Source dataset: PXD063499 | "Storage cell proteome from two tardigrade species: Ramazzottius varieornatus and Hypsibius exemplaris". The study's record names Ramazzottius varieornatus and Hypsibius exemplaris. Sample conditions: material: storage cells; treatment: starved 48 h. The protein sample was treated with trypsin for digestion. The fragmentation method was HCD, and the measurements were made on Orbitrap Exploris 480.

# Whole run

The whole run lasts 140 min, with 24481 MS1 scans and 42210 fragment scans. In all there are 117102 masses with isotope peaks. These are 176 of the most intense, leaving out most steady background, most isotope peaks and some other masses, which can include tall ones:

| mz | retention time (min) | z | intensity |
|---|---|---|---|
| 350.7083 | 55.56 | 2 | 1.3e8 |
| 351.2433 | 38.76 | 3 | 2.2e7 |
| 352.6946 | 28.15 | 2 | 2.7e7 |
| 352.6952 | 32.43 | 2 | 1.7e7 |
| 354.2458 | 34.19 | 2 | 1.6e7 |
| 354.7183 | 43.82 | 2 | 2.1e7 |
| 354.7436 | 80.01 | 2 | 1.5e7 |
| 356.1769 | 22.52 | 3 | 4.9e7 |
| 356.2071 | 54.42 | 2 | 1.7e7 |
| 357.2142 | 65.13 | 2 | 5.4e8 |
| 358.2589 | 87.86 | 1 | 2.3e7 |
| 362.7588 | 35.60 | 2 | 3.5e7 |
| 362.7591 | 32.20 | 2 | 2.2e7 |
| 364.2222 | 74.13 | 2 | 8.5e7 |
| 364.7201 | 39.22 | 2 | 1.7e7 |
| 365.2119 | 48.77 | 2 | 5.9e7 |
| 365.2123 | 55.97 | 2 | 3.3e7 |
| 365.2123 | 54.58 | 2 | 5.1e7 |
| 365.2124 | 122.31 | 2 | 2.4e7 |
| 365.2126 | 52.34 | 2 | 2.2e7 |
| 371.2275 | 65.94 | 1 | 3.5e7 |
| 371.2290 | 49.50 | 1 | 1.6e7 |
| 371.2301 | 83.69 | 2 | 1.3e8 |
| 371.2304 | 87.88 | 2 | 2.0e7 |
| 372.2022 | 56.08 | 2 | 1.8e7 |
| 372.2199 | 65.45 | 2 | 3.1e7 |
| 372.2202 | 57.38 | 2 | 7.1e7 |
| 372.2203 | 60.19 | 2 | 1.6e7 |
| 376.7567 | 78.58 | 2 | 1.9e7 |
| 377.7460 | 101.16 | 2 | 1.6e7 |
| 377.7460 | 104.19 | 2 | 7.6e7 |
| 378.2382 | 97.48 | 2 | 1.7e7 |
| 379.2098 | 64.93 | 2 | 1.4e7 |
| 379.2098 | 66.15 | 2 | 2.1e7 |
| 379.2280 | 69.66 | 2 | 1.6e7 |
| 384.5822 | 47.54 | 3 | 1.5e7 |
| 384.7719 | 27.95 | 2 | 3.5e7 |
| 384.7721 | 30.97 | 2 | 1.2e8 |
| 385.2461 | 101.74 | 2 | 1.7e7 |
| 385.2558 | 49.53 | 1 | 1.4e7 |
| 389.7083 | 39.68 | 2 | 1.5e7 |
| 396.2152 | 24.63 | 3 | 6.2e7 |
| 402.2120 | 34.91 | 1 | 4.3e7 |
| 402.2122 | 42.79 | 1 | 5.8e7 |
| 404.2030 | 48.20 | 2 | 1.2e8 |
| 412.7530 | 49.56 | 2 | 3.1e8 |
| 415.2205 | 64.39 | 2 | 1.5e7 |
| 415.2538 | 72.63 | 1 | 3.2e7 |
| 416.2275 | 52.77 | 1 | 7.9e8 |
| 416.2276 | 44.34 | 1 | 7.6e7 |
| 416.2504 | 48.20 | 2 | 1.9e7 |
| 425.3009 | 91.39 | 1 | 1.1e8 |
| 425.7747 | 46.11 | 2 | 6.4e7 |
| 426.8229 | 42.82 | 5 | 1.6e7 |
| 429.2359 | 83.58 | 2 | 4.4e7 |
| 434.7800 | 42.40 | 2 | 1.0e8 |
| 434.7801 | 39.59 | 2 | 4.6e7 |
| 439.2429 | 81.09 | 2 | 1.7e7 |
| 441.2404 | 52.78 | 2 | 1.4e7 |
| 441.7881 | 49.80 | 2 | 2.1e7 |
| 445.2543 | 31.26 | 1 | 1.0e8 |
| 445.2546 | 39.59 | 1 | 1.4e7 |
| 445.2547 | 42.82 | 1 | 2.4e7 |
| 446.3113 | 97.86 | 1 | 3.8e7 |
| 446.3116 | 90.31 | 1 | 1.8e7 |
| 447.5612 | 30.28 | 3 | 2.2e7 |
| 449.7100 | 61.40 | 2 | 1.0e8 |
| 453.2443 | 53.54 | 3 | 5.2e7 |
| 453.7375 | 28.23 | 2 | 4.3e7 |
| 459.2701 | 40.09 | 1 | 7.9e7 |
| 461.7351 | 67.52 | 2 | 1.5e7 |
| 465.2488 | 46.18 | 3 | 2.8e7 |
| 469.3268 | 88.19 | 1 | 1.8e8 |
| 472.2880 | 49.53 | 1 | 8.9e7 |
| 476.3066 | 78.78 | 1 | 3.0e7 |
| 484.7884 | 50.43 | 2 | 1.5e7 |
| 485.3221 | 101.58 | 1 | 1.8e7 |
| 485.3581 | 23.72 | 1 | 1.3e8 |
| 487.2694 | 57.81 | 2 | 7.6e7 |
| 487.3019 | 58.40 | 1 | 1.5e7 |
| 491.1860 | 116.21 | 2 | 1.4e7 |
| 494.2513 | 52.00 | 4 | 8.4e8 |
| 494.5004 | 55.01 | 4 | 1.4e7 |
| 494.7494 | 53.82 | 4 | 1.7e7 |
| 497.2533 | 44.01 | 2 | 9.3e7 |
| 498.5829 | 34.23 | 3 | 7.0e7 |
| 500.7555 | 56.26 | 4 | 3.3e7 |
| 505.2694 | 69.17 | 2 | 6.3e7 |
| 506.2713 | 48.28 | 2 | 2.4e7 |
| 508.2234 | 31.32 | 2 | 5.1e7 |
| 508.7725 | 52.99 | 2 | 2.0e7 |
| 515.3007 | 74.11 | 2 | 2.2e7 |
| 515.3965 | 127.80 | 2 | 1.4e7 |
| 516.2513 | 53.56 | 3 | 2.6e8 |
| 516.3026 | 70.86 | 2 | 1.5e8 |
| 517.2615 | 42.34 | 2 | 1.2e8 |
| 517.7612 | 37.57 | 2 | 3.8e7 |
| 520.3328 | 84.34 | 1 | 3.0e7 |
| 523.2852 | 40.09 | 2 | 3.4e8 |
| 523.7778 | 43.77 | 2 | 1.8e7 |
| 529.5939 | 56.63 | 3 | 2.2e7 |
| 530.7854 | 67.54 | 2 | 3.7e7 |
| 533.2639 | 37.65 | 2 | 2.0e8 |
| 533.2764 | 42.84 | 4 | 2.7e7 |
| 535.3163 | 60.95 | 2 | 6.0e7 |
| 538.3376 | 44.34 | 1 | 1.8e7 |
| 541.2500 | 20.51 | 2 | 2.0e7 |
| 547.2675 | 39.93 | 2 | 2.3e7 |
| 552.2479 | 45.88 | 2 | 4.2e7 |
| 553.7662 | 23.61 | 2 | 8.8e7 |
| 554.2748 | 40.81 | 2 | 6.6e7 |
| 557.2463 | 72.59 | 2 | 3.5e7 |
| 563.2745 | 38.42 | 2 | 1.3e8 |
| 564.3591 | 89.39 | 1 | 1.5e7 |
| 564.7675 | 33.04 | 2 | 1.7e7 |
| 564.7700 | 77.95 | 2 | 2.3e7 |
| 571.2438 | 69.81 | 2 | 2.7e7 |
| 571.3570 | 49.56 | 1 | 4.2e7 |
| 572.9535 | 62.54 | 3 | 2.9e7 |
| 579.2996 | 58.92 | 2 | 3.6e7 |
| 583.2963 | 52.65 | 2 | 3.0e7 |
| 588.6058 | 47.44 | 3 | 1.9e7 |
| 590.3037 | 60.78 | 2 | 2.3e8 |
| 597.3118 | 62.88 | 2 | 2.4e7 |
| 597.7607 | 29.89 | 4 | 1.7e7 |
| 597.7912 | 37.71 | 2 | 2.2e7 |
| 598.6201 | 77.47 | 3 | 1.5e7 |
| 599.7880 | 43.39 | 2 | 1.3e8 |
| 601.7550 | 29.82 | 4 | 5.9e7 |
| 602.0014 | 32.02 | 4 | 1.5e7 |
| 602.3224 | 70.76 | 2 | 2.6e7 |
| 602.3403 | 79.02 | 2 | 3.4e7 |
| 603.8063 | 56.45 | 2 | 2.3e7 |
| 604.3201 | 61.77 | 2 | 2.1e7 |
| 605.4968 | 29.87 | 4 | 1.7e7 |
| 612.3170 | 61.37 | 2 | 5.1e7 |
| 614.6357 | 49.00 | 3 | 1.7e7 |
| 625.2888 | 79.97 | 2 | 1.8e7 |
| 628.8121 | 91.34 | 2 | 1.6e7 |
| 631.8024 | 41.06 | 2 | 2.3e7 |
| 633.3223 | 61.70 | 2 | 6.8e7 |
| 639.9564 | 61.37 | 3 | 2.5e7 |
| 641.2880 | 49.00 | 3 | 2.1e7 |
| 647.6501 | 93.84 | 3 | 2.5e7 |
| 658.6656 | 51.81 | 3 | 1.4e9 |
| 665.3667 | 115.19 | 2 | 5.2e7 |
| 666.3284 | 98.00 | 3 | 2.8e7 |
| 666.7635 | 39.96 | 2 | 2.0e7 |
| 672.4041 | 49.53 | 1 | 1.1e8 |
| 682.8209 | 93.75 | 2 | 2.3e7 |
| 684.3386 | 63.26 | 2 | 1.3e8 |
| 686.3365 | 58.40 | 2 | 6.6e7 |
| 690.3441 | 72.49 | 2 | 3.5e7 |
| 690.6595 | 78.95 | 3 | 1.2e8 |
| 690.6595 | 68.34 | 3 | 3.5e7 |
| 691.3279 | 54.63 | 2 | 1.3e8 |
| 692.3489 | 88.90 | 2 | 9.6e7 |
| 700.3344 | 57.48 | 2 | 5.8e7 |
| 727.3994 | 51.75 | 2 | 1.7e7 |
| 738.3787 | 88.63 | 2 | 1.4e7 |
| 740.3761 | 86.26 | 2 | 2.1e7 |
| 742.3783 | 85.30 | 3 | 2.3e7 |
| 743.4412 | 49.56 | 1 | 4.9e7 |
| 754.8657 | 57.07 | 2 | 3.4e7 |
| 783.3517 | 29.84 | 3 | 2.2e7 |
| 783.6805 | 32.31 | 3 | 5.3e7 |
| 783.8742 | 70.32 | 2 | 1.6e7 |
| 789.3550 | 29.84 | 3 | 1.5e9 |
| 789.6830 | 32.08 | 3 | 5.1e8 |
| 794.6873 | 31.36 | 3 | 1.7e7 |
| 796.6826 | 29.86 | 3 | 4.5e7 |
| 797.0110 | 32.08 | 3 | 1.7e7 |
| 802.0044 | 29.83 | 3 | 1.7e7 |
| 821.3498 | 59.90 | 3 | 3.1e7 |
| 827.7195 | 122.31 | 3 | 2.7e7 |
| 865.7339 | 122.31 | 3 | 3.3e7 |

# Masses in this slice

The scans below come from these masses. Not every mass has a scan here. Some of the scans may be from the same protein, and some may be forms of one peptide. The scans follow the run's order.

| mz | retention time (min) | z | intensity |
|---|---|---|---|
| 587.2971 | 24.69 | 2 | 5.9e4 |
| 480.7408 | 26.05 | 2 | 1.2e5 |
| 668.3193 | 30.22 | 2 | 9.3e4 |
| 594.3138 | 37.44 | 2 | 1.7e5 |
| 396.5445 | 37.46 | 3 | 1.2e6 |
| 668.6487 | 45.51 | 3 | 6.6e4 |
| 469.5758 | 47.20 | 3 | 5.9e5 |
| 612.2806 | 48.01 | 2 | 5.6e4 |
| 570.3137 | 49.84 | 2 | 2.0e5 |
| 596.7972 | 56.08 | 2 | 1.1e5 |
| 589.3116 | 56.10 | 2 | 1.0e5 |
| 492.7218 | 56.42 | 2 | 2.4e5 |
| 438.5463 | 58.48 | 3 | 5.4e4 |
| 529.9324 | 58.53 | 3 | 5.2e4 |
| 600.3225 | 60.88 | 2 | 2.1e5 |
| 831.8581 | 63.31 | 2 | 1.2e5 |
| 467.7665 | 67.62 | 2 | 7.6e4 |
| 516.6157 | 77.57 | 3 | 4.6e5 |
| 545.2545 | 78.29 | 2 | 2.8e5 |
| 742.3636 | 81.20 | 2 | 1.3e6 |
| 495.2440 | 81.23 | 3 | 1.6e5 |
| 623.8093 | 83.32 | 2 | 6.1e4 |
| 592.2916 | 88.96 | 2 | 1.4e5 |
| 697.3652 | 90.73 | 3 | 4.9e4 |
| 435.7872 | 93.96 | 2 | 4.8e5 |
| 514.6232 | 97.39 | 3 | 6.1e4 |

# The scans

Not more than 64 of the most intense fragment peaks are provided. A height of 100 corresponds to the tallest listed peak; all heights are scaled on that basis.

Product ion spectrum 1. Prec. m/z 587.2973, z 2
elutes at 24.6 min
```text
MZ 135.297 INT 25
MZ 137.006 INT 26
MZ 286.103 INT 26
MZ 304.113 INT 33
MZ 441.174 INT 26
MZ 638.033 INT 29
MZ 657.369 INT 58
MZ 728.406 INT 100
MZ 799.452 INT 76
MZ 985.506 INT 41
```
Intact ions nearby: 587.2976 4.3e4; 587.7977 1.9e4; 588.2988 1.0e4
Sequences that fit:
1. TSDAAAAPATAAR (0.90)
From: Electron transfer flavoprotein-ubiquinone oxidoreductase (BV898_17126, A0A9X6NEI5)
Peak labels: [(657.369, "y7"), (728.406, "y8"), (799.452, "y9"), (985.506, "y11"), (304.113, "b3"), (286.103, "b3-H2O")]

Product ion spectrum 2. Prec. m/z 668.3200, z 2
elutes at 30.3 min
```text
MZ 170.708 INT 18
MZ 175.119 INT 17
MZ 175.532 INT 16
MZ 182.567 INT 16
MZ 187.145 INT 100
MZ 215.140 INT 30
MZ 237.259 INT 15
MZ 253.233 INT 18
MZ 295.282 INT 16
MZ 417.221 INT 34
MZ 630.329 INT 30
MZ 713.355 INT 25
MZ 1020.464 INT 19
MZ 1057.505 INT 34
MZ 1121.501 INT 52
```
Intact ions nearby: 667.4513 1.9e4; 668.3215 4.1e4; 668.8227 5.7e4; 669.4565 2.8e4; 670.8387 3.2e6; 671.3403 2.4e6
Sequences that fit:
1. TLTDQM(ox)NVNQR (0.90)
From: Moesin/ezrin/radixin homolog 1 (BV898_10687, A0A1W0WJ32)
Peak labels: [(175.119, "y1"), (417.221, "y3"), (630.329, "y5"), (1020.464, "y8"), (1121.501, "y9"), (215.140, "b2"), (1057.505, "y9-CH4SO"), (187.145, "a2")]

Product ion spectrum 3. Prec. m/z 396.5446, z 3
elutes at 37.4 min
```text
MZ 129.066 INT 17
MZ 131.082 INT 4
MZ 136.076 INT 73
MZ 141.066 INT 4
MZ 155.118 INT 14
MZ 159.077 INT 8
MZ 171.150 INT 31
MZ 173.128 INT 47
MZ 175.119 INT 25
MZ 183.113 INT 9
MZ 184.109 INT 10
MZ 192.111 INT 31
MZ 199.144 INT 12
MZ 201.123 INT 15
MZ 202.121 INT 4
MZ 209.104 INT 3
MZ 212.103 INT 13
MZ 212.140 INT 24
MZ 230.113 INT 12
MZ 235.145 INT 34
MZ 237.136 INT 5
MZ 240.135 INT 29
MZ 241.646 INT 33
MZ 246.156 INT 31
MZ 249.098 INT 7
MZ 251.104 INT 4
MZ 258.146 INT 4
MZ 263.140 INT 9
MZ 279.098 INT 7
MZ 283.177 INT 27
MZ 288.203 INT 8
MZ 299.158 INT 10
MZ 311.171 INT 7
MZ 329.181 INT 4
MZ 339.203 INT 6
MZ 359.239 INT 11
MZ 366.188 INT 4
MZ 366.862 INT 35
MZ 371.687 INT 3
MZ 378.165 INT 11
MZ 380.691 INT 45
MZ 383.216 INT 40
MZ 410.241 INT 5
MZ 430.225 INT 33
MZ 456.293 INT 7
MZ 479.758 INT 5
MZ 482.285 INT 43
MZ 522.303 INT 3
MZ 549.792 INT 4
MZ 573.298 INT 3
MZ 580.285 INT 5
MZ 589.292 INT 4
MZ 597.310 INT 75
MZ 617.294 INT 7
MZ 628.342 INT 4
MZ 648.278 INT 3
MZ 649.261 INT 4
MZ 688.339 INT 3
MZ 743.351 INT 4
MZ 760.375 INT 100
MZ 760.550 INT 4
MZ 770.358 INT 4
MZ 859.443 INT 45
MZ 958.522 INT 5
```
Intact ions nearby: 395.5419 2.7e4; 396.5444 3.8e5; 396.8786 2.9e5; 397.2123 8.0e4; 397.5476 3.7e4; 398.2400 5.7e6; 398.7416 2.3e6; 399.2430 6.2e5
Sequences that fit:
1. AGTVVYDVHAR (0.99)
From: PPIase cyclophilin-type domain-containing protein (BV898_10056, A0A1W0WKR9)
Peak labels: [(175.119, "y1"), (246.156, "y2"), (383.216, "y3"), (192.111, "y3(2+)"), (482.285, "y4"), (241.646, "y4(2+)"), (597.310, "y5"), (299.158, "y5(2+)"), (760.375, "y6"), (380.691, "y6(2+)"), (859.443, "y7"), (430.225, "y7(2+)"), (479.758, "y8(2+)"), (129.066, "b2"), (230.113, "b3"), (329.181, "b4"), (366.188, "y3-NH3"), (580.285, "y5-NH3"), (743.351, "y6-NH3"), (371.687, "y6-H2O(2+)"), (549.792, "y10-H2O(2+)"), (212.103, "b3-H2O"), (311.171, "b4-H2O"), (410.241, "b5-H2O"), (573.298, "b6-H2O"), (202.121, "a3"), (131.082, "internal-GT-CO"), (141.066, "internal-GT-H2O"), (159.077, "internal-GT"), (171.150, "internal-VV-CO"), (173.128, "internal-TV-CO"), (183.113, "internal-TV-H2O"), (199.144, "internal-VV"), (201.123, "internal-TV"), (209.104, "internal-HA"), (235.145, "internal-VY-CO"), (237.136, "internal-VH"), (240.135, "internal-GTV-H2O"), (251.104, "internal-YD-CO"), (258.146, "internal-GTV"), (263.140, "internal-VY"), (279.098, "internal-YD"), (378.165, "internal-VYD"), (136.076, "imm. Y")]

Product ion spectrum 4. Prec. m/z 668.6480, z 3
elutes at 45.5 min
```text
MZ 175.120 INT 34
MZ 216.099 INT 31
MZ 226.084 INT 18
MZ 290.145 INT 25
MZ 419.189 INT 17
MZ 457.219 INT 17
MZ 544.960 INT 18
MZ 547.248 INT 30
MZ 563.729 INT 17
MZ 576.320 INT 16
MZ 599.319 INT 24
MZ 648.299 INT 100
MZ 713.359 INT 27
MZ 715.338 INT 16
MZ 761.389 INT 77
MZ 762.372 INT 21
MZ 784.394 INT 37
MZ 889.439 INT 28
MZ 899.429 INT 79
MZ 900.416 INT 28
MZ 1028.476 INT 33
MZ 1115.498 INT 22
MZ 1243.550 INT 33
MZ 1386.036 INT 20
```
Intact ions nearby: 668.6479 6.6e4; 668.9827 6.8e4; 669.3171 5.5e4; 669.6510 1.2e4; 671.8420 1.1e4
Sequences that fit:
1. ARLEENADESQLTQEDR (0.99)
From: Moesin/ezrin/radixin homolog 1 (BV898_10687, A0A1W0WJ32)
Peak labels: [(175.120, "y1"), (290.145, "y2"), (419.189, "y3"), (547.248, "y4"), (648.299, "y5"), (761.389, "y6"), (889.439, "y7"), (599.319, "b5"), (713.359, "b6"), (784.394, "b7"), (899.429, "b8"), (1028.476, "b9"), (1115.498, "b10"), (1243.550, "b11"), (216.099, "internal-SQ")]

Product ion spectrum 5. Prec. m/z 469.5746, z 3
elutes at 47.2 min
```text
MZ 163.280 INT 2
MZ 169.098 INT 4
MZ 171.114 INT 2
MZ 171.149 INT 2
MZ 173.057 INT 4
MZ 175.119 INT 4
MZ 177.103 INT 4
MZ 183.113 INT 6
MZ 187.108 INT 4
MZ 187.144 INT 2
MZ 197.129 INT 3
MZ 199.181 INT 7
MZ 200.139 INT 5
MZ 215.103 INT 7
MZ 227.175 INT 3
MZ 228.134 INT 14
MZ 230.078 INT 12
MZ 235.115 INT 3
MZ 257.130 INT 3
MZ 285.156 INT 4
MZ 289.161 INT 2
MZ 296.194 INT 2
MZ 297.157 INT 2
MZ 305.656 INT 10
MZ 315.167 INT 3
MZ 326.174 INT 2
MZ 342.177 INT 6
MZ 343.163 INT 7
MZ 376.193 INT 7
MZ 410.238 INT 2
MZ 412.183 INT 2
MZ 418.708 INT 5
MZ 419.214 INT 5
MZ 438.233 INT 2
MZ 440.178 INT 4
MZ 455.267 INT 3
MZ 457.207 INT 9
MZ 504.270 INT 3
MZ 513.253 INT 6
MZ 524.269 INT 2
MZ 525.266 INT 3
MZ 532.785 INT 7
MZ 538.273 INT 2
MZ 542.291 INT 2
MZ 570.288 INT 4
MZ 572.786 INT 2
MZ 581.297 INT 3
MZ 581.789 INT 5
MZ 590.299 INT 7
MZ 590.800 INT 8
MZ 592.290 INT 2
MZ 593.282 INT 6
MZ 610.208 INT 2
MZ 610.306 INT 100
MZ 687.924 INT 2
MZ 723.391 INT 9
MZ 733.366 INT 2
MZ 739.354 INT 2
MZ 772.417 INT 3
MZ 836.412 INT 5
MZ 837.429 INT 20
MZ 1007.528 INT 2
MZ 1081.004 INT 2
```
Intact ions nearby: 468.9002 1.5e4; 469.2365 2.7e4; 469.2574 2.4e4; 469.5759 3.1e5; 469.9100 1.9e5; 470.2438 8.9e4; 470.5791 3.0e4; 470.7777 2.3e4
Sequences that fit:
1. GAVDGGLNIPHSNR (0.99)
From: Large ribosomal subunit protein uL18 (RvY_14502, A0A1D1VZZ3, Ramazzottius varieornatus)
Peak labels: [(175.119, "y1"), (289.161, "y2"), (376.193, "y3"), (513.253, "y4"), (257.130, "y4(2+)"), (610.306, "y5"), (305.656, "y5(2+)"), (723.391, "y6"), (837.429, "y7"), (419.214, "y7(2+)"), (1007.528, "y9"), (504.270, "y9(2+)"), (532.785, "y10(2+)"), (590.299, "y11(2+)"), (228.134, "b3"), (343.163, "b4"), (457.207, "b6"), (570.288, "b7"), (592.290, "y5-H2O"), (593.282, "y5-NH3"), (524.269, "y10-NH3(2+)"), (581.297, "y11-H2O(2+)"), (581.789, "y11-NH3(2+)"), (200.139, "a3"), (315.167, "a4"), (542.291, "a7"), (171.114, "internal-AV"), (173.057, "internal-DG"), (187.108, "internal-VD-CO"), (215.103, "internal-VD"), (230.078, "internal-DGG"), (285.156, "internal-GLN"), (342.177, "internal-GGLN"), (590.800, "y11(2+)+i")]

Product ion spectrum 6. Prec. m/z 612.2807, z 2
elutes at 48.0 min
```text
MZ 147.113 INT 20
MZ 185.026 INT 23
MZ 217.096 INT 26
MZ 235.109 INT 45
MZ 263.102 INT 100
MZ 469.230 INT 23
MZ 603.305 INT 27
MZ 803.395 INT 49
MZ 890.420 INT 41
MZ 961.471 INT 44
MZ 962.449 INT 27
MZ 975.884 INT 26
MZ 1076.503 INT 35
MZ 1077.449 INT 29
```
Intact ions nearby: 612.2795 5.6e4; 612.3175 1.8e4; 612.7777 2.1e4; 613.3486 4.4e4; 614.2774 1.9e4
Sequences that fit:
1. FDASAENLDNK (0.99)
From: SEA domain-containing protein (BV898_14513, A0A9X6NC26)
Peak labels: [(147.113, "y1"), (603.305, "y5"), (803.395, "y7"), (890.420, "y8"), (961.471, "y9"), (1076.503, "y10"), (263.102, "b2"), (1077.449, "b10"), (235.109, "a2")]

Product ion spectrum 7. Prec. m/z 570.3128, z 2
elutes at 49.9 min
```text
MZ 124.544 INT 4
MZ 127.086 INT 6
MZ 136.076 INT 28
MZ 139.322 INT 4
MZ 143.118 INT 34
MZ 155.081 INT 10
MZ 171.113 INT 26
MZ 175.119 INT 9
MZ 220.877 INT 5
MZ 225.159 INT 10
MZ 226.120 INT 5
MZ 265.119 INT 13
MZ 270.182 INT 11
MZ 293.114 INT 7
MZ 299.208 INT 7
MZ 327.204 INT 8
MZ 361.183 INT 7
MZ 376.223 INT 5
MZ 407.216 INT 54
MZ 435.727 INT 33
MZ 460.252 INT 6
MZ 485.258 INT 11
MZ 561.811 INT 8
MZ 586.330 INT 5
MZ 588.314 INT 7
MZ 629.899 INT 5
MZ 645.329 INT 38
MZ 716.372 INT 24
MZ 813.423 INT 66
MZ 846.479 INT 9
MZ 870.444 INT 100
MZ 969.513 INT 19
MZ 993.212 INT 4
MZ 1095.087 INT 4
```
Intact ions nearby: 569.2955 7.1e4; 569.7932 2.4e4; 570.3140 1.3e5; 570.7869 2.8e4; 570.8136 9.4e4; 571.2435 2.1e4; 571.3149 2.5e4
Sequences that fit:
1. GLVGPAGQVGER (0.99)
From: Collagen alpha-2(IV) chain (BV898_10881, A0A1W0WID8)
Peak labels: [(175.119, "y1"), (361.183, "y3"), (460.252, "y4"), (588.314, "y5"), (645.329, "y6"), (716.372, "y7"), (813.423, "y8"), (407.216, "y8(2+)"), (870.444, "y9"), (435.727, "y9(2+)"), (969.513, "y10"), (485.258, "y10(2+)"), (171.113, "b2"), (270.182, "b3"), (327.204, "b4"), (143.118, "a2"), (299.208, "a4"), (127.086, "internal-GP-CO"), (155.081, "internal-GP"), (226.120, "internal-GPA")]

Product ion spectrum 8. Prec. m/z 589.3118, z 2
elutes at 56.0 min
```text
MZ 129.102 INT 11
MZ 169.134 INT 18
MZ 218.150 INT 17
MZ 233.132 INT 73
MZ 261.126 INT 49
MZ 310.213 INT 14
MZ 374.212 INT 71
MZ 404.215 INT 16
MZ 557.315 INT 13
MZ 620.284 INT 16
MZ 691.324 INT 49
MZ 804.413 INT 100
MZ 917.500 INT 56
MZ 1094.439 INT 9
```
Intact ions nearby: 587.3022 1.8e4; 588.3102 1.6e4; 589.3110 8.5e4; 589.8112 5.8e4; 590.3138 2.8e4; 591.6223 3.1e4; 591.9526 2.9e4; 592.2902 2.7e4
Sequences that fit:
1. M(ox)LILASEADAK (0.99)
From: FAD-linked oxidoreductase (BV898_03535, A0A1W0X5A0)
Peak labels: [(218.150, "y2"), (404.215, "y4"), (620.284, "y6"), (691.324, "y7"), (804.413, "y8"), (917.500, "y9"), (261.126, "b2"), (374.212, "b3"), (129.102, "y1-H2O"), (310.213, "b3-CH4SO"), (233.132, "a2"), (557.315, "prec-CH4SO(2+)")]

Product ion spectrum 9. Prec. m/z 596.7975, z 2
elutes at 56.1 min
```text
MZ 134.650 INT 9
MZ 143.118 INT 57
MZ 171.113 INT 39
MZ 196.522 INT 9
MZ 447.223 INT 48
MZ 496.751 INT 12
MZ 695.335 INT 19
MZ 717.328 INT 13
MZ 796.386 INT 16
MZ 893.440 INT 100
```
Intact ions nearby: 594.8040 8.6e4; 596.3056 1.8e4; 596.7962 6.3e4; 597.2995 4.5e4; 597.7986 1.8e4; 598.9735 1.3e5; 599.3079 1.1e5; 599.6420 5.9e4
Sequences that fit:
1. GLEPTVYEER (0.90)
From: Electron transfer flavoprotein-ubiquinone oxidoreductase (BV898_17126, A0A9X6NEI5)
Peak labels: [(695.335, "y5"), (796.386, "y6"), (893.440, "y7"), (447.223, "y7(2+)"), (171.113, "b2"), (143.118, "a2")]

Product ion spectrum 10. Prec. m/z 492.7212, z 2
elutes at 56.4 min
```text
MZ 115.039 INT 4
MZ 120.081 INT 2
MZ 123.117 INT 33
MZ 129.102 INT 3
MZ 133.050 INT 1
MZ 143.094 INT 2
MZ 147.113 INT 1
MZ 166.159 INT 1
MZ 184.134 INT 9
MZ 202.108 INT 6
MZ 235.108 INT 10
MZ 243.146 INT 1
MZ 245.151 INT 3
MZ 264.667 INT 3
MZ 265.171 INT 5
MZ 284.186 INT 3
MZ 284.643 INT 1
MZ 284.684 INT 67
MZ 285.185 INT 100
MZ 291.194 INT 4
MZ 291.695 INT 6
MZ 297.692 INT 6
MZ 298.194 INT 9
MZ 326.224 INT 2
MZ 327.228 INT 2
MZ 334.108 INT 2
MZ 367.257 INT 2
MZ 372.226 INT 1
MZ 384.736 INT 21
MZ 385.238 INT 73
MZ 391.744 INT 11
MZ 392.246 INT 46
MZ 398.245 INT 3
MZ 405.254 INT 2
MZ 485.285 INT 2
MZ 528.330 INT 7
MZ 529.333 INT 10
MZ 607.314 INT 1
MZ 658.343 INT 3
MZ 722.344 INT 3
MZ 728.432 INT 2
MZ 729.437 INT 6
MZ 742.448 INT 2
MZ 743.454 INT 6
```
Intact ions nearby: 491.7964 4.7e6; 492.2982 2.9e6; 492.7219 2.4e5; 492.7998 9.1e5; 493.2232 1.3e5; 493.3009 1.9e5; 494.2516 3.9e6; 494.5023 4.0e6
Sequences that fit:
1. DFDM(ox)ALEK (0.50)
From: Calexcitin-1 (BV898_06233, A0A1W0WWZ2), if the peptide is right
Peak labels: [(147.113, "y1"), (607.314, "y5"), (722.344, "y6"), (129.102, "y1-H2O"), (658.343, "y6-CH4SO"), (235.108, "a2"), (120.081, "imm. F")]

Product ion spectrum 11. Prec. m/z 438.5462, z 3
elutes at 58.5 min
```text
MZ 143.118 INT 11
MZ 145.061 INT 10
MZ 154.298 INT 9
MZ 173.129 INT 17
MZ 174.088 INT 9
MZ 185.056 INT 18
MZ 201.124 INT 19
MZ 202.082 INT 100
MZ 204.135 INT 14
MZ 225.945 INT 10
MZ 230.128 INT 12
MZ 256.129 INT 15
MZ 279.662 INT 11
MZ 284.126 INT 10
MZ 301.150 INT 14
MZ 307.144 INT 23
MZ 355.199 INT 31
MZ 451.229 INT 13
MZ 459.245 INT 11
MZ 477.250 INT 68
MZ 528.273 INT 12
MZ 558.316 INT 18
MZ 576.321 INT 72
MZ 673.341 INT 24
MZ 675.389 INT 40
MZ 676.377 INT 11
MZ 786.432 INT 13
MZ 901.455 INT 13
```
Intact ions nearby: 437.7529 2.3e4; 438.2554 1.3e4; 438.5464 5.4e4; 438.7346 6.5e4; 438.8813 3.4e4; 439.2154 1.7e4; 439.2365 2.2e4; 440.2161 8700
Sequences that fit:
1. SGNGPDLDVHFR (0.99)
From: Amphiphysin (BV898_00710, A0A1W0XEB5)
Peak labels: [(459.245, "y3"), (230.128, "y3(2+)"), (558.316, "y4"), (279.662, "y4(2+)"), (673.341, "y5"), (786.432, "y6"), (901.455, "y7"), (451.229, "y7(2+)"), (528.273, "y9(2+)"), (145.061, "b2")]

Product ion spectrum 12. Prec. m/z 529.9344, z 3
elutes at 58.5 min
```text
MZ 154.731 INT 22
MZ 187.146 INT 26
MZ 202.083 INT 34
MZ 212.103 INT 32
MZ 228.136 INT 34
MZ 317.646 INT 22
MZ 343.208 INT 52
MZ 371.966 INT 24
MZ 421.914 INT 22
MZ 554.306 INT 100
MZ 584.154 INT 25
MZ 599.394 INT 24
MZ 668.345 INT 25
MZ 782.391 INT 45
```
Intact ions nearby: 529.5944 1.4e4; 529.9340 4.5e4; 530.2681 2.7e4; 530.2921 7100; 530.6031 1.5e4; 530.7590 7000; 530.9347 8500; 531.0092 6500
Sequences that fit:
1. NSLSYLQNNPNPAR (0.90)
From: DUF19 domain-containing protein (BV898_04186, A0A1W0X391)
Peak labels: [(343.208, "y3"), (554.306, "y5"), (668.345, "y6"), (782.391, "y7"), (202.083, "b2"), (212.103, "internal-NP")]

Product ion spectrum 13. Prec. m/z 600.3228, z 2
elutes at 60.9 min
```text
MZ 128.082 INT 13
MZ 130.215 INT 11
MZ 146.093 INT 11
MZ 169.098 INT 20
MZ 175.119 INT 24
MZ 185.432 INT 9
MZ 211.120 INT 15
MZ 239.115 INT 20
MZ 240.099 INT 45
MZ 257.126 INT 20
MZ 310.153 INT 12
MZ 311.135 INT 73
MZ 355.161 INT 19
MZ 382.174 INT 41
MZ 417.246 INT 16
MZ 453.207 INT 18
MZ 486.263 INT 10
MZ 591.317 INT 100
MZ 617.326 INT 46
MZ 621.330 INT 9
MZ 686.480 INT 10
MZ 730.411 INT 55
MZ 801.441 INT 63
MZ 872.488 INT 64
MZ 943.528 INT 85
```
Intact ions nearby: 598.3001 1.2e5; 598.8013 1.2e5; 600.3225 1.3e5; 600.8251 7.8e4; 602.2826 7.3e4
Sequences that fit:
1. QQAAALAELER (0.99)
From: Moesin/ezrin/radixin homolog 1 (BV898_10687, A0A1W0WJ32)
Peak labels: [(175.119, "y1"), (417.246, "y3"), (617.326, "y5"), (730.411, "y6"), (801.441, "y7"), (872.488, "y8"), (943.528, "y9"), (257.126, "b2"), (239.115, "b2-H2O"), (240.099, "b2-NH3"), (310.153, "b3-H2O"), (311.135, "b3-NH3"), (382.174, "b4-NH3"), (453.207, "b5-NH3"), (591.317, "prec-H2O(2+)")]

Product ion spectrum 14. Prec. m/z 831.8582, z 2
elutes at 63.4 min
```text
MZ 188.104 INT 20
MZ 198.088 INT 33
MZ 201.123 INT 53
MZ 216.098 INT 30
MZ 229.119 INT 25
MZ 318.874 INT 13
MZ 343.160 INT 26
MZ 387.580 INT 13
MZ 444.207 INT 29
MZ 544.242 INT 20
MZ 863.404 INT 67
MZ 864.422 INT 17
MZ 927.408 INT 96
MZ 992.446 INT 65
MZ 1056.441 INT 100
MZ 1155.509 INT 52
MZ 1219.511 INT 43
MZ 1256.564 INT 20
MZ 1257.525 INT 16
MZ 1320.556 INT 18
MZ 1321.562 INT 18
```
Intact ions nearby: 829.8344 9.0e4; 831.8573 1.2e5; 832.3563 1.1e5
Sequences that fit:
1. DINTYEGGM(ox)EQFSR (0.90)
From: 1,4-alpha-glucan branching enzyme (BV898_04317, A0A1W0X2P7)
Peak labels: [(927.408, "y8"), (1056.441, "y9"), (1219.511, "y10"), (1320.556, "y11"), (229.119, "b2"), (343.160, "b3"), (444.207, "b4"), (863.404, "y8-CH4SO"), (992.446, "y9-CH4SO"), (1155.509, "y10-CH4SO"), (1256.564, "y11-CH4SO"), (201.123, "a2"), (188.104, "internal-NT-CO"), (198.088, "internal-NT-H2O"), (216.098, "internal-NT"), (1321.562, "y11+i")]

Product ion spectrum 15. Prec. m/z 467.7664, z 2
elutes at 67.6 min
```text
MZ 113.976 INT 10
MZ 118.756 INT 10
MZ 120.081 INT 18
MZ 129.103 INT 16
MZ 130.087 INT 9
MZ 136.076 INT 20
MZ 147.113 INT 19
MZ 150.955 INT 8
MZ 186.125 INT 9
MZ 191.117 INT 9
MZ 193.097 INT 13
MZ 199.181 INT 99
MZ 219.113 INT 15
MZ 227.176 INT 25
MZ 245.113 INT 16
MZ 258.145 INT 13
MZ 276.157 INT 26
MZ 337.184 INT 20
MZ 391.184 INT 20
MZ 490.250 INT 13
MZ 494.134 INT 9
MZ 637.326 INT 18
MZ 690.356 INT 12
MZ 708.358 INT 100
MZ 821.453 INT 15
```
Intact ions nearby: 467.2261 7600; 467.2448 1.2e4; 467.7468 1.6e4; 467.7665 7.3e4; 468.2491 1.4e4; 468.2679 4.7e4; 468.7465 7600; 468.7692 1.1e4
Sequences that fit:
1. LIAFVDEK (0.99)
From: Phosphomevalonate kinase (RvY_15817-1, A0A1D1VXQ9, Ramazzottius varieornatus)
Peak labels: [(147.113, "y1"), (276.157, "y2"), (391.184, "y3"), (490.250, "y4"), (637.326, "y5"), (708.358, "y6"), (227.176, "b2"), (129.103, "y1-H2O"), (130.087, "y1-NH3"), (258.145, "y2-H2O"), (199.181, "a2"), (191.117, "internal-AF-CO"), (219.113, "internal-AF"), (120.081, "imm. F")]

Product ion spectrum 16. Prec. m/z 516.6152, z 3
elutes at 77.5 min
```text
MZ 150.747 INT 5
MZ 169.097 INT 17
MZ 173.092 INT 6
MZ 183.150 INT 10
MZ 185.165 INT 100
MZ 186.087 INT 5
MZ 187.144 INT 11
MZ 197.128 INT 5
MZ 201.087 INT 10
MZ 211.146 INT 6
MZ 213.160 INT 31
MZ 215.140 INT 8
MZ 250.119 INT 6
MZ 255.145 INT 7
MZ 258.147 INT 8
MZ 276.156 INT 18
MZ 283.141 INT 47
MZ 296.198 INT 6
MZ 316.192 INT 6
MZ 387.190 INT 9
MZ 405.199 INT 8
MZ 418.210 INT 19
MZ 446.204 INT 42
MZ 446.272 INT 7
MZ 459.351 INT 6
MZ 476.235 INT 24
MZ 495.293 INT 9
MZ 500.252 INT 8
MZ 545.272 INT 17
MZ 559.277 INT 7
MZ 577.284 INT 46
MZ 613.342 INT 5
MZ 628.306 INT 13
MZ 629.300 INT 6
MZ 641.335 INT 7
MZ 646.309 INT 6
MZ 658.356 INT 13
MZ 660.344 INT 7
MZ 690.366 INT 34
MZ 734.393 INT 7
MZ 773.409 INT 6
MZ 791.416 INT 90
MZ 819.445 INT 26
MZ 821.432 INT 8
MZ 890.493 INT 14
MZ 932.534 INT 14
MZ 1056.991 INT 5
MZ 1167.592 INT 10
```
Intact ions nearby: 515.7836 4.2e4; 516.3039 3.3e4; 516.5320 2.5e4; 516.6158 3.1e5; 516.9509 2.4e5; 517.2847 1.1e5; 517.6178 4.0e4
Sequences that fit:
1. VLPANYVTLTAEEK (0.99)
From: PPIase cyclophilin-type domain-containing protein (BV898_10056, A0A1W0WKR9)
Peak labels: [(276.156, "y2"), (405.199, "y3"), (476.235, "y4"), (577.284, "y5"), (690.366, "y6"), (791.416, "y7"), (1167.592, "y10"), (213.160, "b2"), (495.293, "b5"), (658.356, "b6"), (258.147, "y2-H2O"), (387.190, "y3-H2O"), (559.277, "y5-H2O"), (773.409, "y7-H2O"), (641.335, "b6-NH3"), (185.165, "a2"), (169.097, "internal-PA"), (173.092, "internal-TA"), (183.150, "internal-LP-CO"), (186.087, "internal-AN"), (187.144, "internal-TL-CO"), (197.128, "internal-TL-H2O"), (201.087, "internal-AE"), (211.146, "internal-LP"), (215.140, "internal-TL"), (283.141, "internal-PAN"), (446.204, "internal-PANY"), (545.272, "internal-PANYV")]

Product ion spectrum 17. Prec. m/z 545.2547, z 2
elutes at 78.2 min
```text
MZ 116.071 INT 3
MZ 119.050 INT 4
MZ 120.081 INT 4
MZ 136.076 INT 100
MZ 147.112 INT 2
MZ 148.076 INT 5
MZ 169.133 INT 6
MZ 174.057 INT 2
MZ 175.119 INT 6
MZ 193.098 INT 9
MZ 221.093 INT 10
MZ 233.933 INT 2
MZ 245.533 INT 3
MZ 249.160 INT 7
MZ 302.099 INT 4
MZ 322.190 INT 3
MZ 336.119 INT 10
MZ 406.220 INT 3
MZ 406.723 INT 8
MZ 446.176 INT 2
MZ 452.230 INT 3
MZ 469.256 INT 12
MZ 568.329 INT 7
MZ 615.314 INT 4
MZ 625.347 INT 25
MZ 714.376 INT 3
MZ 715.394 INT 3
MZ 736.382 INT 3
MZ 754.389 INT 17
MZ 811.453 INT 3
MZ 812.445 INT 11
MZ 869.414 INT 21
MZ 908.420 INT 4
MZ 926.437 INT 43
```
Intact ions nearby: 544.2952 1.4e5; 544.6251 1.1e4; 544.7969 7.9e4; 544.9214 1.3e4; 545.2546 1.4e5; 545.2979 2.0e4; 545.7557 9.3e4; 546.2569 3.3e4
Sequences that fit:
1. YGDEGVFFR (0.99)
From: PPIase cyclophilin-type domain-containing protein (BV898_10056, A0A1W0WKR9)
Peak labels: [(175.119, "y1"), (322.190, "y2"), (469.256, "y3"), (568.329, "y4"), (625.347, "y5"), (754.389, "y6"), (869.414, "y7"), (926.437, "y8"), (221.093, "b2"), (336.119, "b3"), (452.230, "y3-NH3"), (736.382, "y6-H2O"), (908.420, "y8-H2O"), (193.098, "a2"), (302.099, "internal-GDE"), (120.081, "imm. F"), (136.076, "imm. Y")]

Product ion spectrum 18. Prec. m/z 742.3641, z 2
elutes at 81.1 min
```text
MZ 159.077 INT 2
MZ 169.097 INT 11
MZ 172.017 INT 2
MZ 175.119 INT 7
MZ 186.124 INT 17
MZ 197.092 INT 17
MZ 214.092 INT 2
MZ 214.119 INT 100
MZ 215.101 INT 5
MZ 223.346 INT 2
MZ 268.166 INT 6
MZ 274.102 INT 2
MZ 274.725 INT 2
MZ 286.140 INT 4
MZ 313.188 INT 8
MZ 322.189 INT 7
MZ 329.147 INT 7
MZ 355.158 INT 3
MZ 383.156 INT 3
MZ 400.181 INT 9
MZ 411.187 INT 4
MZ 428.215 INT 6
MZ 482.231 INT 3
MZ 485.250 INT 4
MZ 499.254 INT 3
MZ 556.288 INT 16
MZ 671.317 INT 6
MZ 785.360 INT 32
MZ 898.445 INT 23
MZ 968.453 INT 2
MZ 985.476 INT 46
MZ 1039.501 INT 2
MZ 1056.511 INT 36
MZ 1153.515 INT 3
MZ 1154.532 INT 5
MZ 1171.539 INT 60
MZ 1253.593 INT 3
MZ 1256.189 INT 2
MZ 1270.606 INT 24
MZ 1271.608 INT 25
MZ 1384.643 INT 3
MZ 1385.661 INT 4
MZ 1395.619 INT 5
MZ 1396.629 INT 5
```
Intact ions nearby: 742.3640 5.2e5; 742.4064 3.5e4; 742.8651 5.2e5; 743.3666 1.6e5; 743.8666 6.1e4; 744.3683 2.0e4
Sequences that fit:
1. VNVDASINDAYFR (0.99)
From: Large ribosomal subunit protein eL6 (BV898_00824, A0A1W0XCA1)
Peak labels: [(175.119, "y1"), (322.189, "y2"), (485.250, "y3"), (556.288, "y4"), (671.317, "y5"), (785.360, "y6"), (898.445, "y7"), (985.476, "y8"), (1056.511, "y9"), (1171.539, "y10"), (1270.606, "y11"), (1384.643, "y12"), (214.119, "b2"), (313.188, "b3"), (428.215, "b4"), (499.254, "b5"), (968.453, "y8-NH3"), (1253.593, "y11-NH3"), (197.092, "b2-NH3"), (411.187, "b4-NH3"), (186.124, "a2"), (159.077, "internal-AS"), (215.101, "internal-VD"), (274.102, "internal-DAS"), (286.140, "internal-VDA"), (329.147, "internal-NVD"), (400.181, "internal-NVDA"), (1271.608, "y11+i")]

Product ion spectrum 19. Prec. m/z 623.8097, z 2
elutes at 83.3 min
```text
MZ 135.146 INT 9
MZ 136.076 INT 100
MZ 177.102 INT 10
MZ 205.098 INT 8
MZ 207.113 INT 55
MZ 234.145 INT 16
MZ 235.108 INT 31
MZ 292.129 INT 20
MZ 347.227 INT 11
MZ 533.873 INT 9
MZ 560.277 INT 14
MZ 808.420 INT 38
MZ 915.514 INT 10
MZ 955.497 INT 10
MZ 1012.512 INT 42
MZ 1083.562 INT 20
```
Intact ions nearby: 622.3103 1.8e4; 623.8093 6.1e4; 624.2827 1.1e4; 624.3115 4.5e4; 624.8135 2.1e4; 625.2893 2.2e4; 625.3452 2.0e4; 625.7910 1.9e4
Sequences that fit:
1. YAGFGQFEISK (0.99)
From: Phenylethanolamine N-methyltransferase (BV898_10669, A0A1W0WIW3)
Peak labels: [(234.145, "y2"), (347.227, "y3"), (808.420, "y7"), (955.497, "y8"), (1012.512, "y9"), (235.108, "b2"), (292.129, "b3"), (207.113, "a2"), (177.102, "internal-GF-CO"), (205.098, "internal-GF"), (136.076, "imm. Y")]

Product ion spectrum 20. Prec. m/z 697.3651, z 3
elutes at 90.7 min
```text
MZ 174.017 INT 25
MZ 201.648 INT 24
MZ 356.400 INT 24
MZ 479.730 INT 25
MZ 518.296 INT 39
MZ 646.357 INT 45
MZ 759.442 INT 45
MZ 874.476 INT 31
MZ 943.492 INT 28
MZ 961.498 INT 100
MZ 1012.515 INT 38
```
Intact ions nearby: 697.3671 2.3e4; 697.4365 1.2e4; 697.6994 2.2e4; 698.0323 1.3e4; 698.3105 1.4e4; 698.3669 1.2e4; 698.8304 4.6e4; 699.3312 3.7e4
Sequences that fit:
1. VPVYGVQAESVSDIQETIR (0.90)
From: FAD-linked oxidoreductase (BV898_03535, A0A1W0X5A0)
Peak labels: [(518.296, "y4"), (646.357, "y5"), (759.442, "y6"), (874.476, "y7"), (961.498, "y8"), (943.492, "b9"), (1012.515, "b10-H2O")]

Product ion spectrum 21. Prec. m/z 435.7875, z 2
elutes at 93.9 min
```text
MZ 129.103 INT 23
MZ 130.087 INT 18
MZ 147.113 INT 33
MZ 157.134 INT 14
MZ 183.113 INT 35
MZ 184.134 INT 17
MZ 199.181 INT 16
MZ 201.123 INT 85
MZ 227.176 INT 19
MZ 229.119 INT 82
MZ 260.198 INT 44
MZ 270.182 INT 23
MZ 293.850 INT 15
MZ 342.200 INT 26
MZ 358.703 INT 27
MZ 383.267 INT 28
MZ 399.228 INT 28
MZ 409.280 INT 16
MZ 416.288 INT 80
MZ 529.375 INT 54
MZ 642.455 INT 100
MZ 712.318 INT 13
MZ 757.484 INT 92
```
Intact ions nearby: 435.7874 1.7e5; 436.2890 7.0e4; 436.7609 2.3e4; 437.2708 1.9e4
Sequences that fit:
1. LDLIGVLK (0.99)
From: PPIase cyclophilin-type domain-containing protein (BV898_10056, A0A1W0WKR9)
Peak labels: [(147.113, "y1"), (260.198, "y2"), (416.288, "y4"), (529.375, "y5"), (642.455, "y6"), (757.484, "y7"), (229.119, "b2"), (342.200, "b3"), (129.103, "y1-H2O"), (130.087, "y1-NH3"), (201.123, "a2"), (199.181, "internal-LI-CO"), (227.176, "internal-LI"), (270.182, "internal-IGV"), (383.267, "internal-LIGV"), (399.228, "internal-DLIG")]

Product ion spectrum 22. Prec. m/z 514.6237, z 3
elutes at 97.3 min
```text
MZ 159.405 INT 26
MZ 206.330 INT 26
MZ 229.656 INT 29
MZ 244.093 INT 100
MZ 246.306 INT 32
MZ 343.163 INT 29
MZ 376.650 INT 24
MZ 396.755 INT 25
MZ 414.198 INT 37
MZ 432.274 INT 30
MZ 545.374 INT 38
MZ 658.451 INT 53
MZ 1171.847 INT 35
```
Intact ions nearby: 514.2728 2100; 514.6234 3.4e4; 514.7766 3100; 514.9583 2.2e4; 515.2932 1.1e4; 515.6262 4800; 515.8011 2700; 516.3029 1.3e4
Sequences that fit:
1. DQVAVDQQLLTAIK (0.90)
From: Large ribosomal subunit protein eL6 (BV898_00824, A0A1W0XCA1)
Peak labels: [(432.274, "y4"), (545.374, "y5"), (658.451, "y6"), (244.093, "b2"), (343.163, "b3"), (414.198, "b4")]

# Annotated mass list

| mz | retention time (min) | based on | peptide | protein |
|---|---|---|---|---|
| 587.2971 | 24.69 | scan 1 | TSDAAAAPATAAR | Electron transfer flavoprotein-ubiquinone oxidoreductase (A0A9X6NEI5) |
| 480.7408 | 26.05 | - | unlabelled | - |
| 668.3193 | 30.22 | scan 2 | TLTDQM(ox)NVNQR | Moesin/ezrin/radixin homolog 1 (A0A1W0WJ32) |
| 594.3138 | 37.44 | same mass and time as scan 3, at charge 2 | AGTVVYDVHAR | PPIase cyclophilin-type domain-containing protein (A0A1W0WKR9) |
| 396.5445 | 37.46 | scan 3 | AGTVVYDVHAR | PPIase cyclophilin-type domain-containing protein (A0A1W0WKR9) |
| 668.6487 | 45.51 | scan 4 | ARLEENADESQLTQEDR | Moesin/ezrin/radixin homolog 1 (A0A1W0WJ32) |
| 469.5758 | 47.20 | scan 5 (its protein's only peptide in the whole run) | GAVDGGLNIPHSNR | Large ribosomal subunit protein uL18 (A0A1D1VZZ3) (rests on one peptide) |
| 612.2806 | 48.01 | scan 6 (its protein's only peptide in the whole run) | FDASAENLDNK | SEA domain-containing protein (A0A9X6NC26) (rests on one peptide) |
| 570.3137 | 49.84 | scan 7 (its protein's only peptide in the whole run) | GLVGPAGQVGER | Collagen alpha-2(IV) chain (A0A1W0WID8) (rests on one peptide) |
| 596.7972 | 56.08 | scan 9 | GLEPTVYEER | Electron transfer flavoprotein-ubiquinone oxidoreductase (A0A9X6NEI5) |
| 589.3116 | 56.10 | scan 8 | M(ox)LILASEADAK | FAD-linked oxidoreductase (A0A1W0X5A0) |
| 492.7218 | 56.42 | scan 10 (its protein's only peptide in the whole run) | DFDM(ox)ALEK (only a guess) | Calexcitin-1 (A0A1W0WWZ2), if the peptide is right (rests on one peptide) |
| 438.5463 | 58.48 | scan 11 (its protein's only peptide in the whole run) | SGNGPDLDVHFR | Amphiphysin (A0A1W0XEB5) (rests on one peptide) |
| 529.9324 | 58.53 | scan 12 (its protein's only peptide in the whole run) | NSLSYLQNNPNPAR | DUF19 domain-containing protein (A0A1W0X391) (rests on one peptide) |
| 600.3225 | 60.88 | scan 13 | QQAAALAELER | Moesin/ezrin/radixin homolog 1 (A0A1W0WJ32) |
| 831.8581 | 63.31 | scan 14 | DINTYEGGM(ox)EQFSR | 1,4-alpha-glucan branching enzyme (A0A1W0X2P7) |
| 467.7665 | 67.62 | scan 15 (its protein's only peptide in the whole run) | LIAFVDEK | Phosphomevalonate kinase (A0A1D1VXQ9) (rests on one peptide) |
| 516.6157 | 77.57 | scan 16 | VLPANYVTLTAEEK | PPIase cyclophilin-type domain-containing protein (A0A1W0WKR9) |
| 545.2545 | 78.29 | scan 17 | YGDEGVFFR | PPIase cyclophilin-type domain-containing protein (A0A1W0WKR9) |
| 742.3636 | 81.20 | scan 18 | VNVDASINDAYFR | Large ribosomal subunit protein eL6 (A0A1W0XCA1) |
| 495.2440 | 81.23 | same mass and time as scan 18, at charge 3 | VNVDASINDAYFR | Large ribosomal subunit protein eL6 (A0A1W0XCA1) |
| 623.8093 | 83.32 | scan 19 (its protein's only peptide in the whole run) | YAGFGQFEISK | Phenylethanolamine N-methyltransferase (A0A1W0WIW3) (rests on one peptide) |
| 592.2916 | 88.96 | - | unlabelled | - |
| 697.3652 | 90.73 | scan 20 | VPVYGVQAESVSDIQETIR | FAD-linked oxidoreductase (A0A1W0X5A0) |
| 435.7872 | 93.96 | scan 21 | LDLIGVLK | PPIase cyclophilin-type domain-containing protein (A0A1W0WKR9) |
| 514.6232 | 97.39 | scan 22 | DQVAVDQQLLTAIK | Large ribosomal subunit protein eL6 (A0A1W0XCA1) |

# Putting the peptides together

- Scans 1 and 9: 2 peptides of Electron transfer flavoprotein-ubiquinone oxidoreductase (BV898_17126, A0A9X6NEI5). These scans cover residues 23-35 and 426-435 of its 614 residues.
- Scans 2, 4 and 13: 3 peptides of Moesin/ezrin/radixin homolog 1 (BV898_10687, A0A1W0WJ32). These scans cover residues 347-357, 450-460 and 527-543 of its 577 residues.
- Scans 3, 16, 17 and 21: 4 peptides of PPIase cyclophilin-type domain-containing protein (BV898_10056, A0A1W0WKR9). These scans cover residues 19-32, 244-262 and 287-295 of its 309 residues.
- Scans 8 and 20: 2 peptides of FAD-linked oxidoreductase (BV898_03535, A0A1W0X5A0). These scans cover residues 139-157 and 383-393 of its 606 residues.
- Scans 18 and 22: 2 peptides of Large ribosomal subunit protein eL6 (BV898_00824, A0A1W0XCA1). These scans cover residues 158-170 and 199-212 of its 241 residues.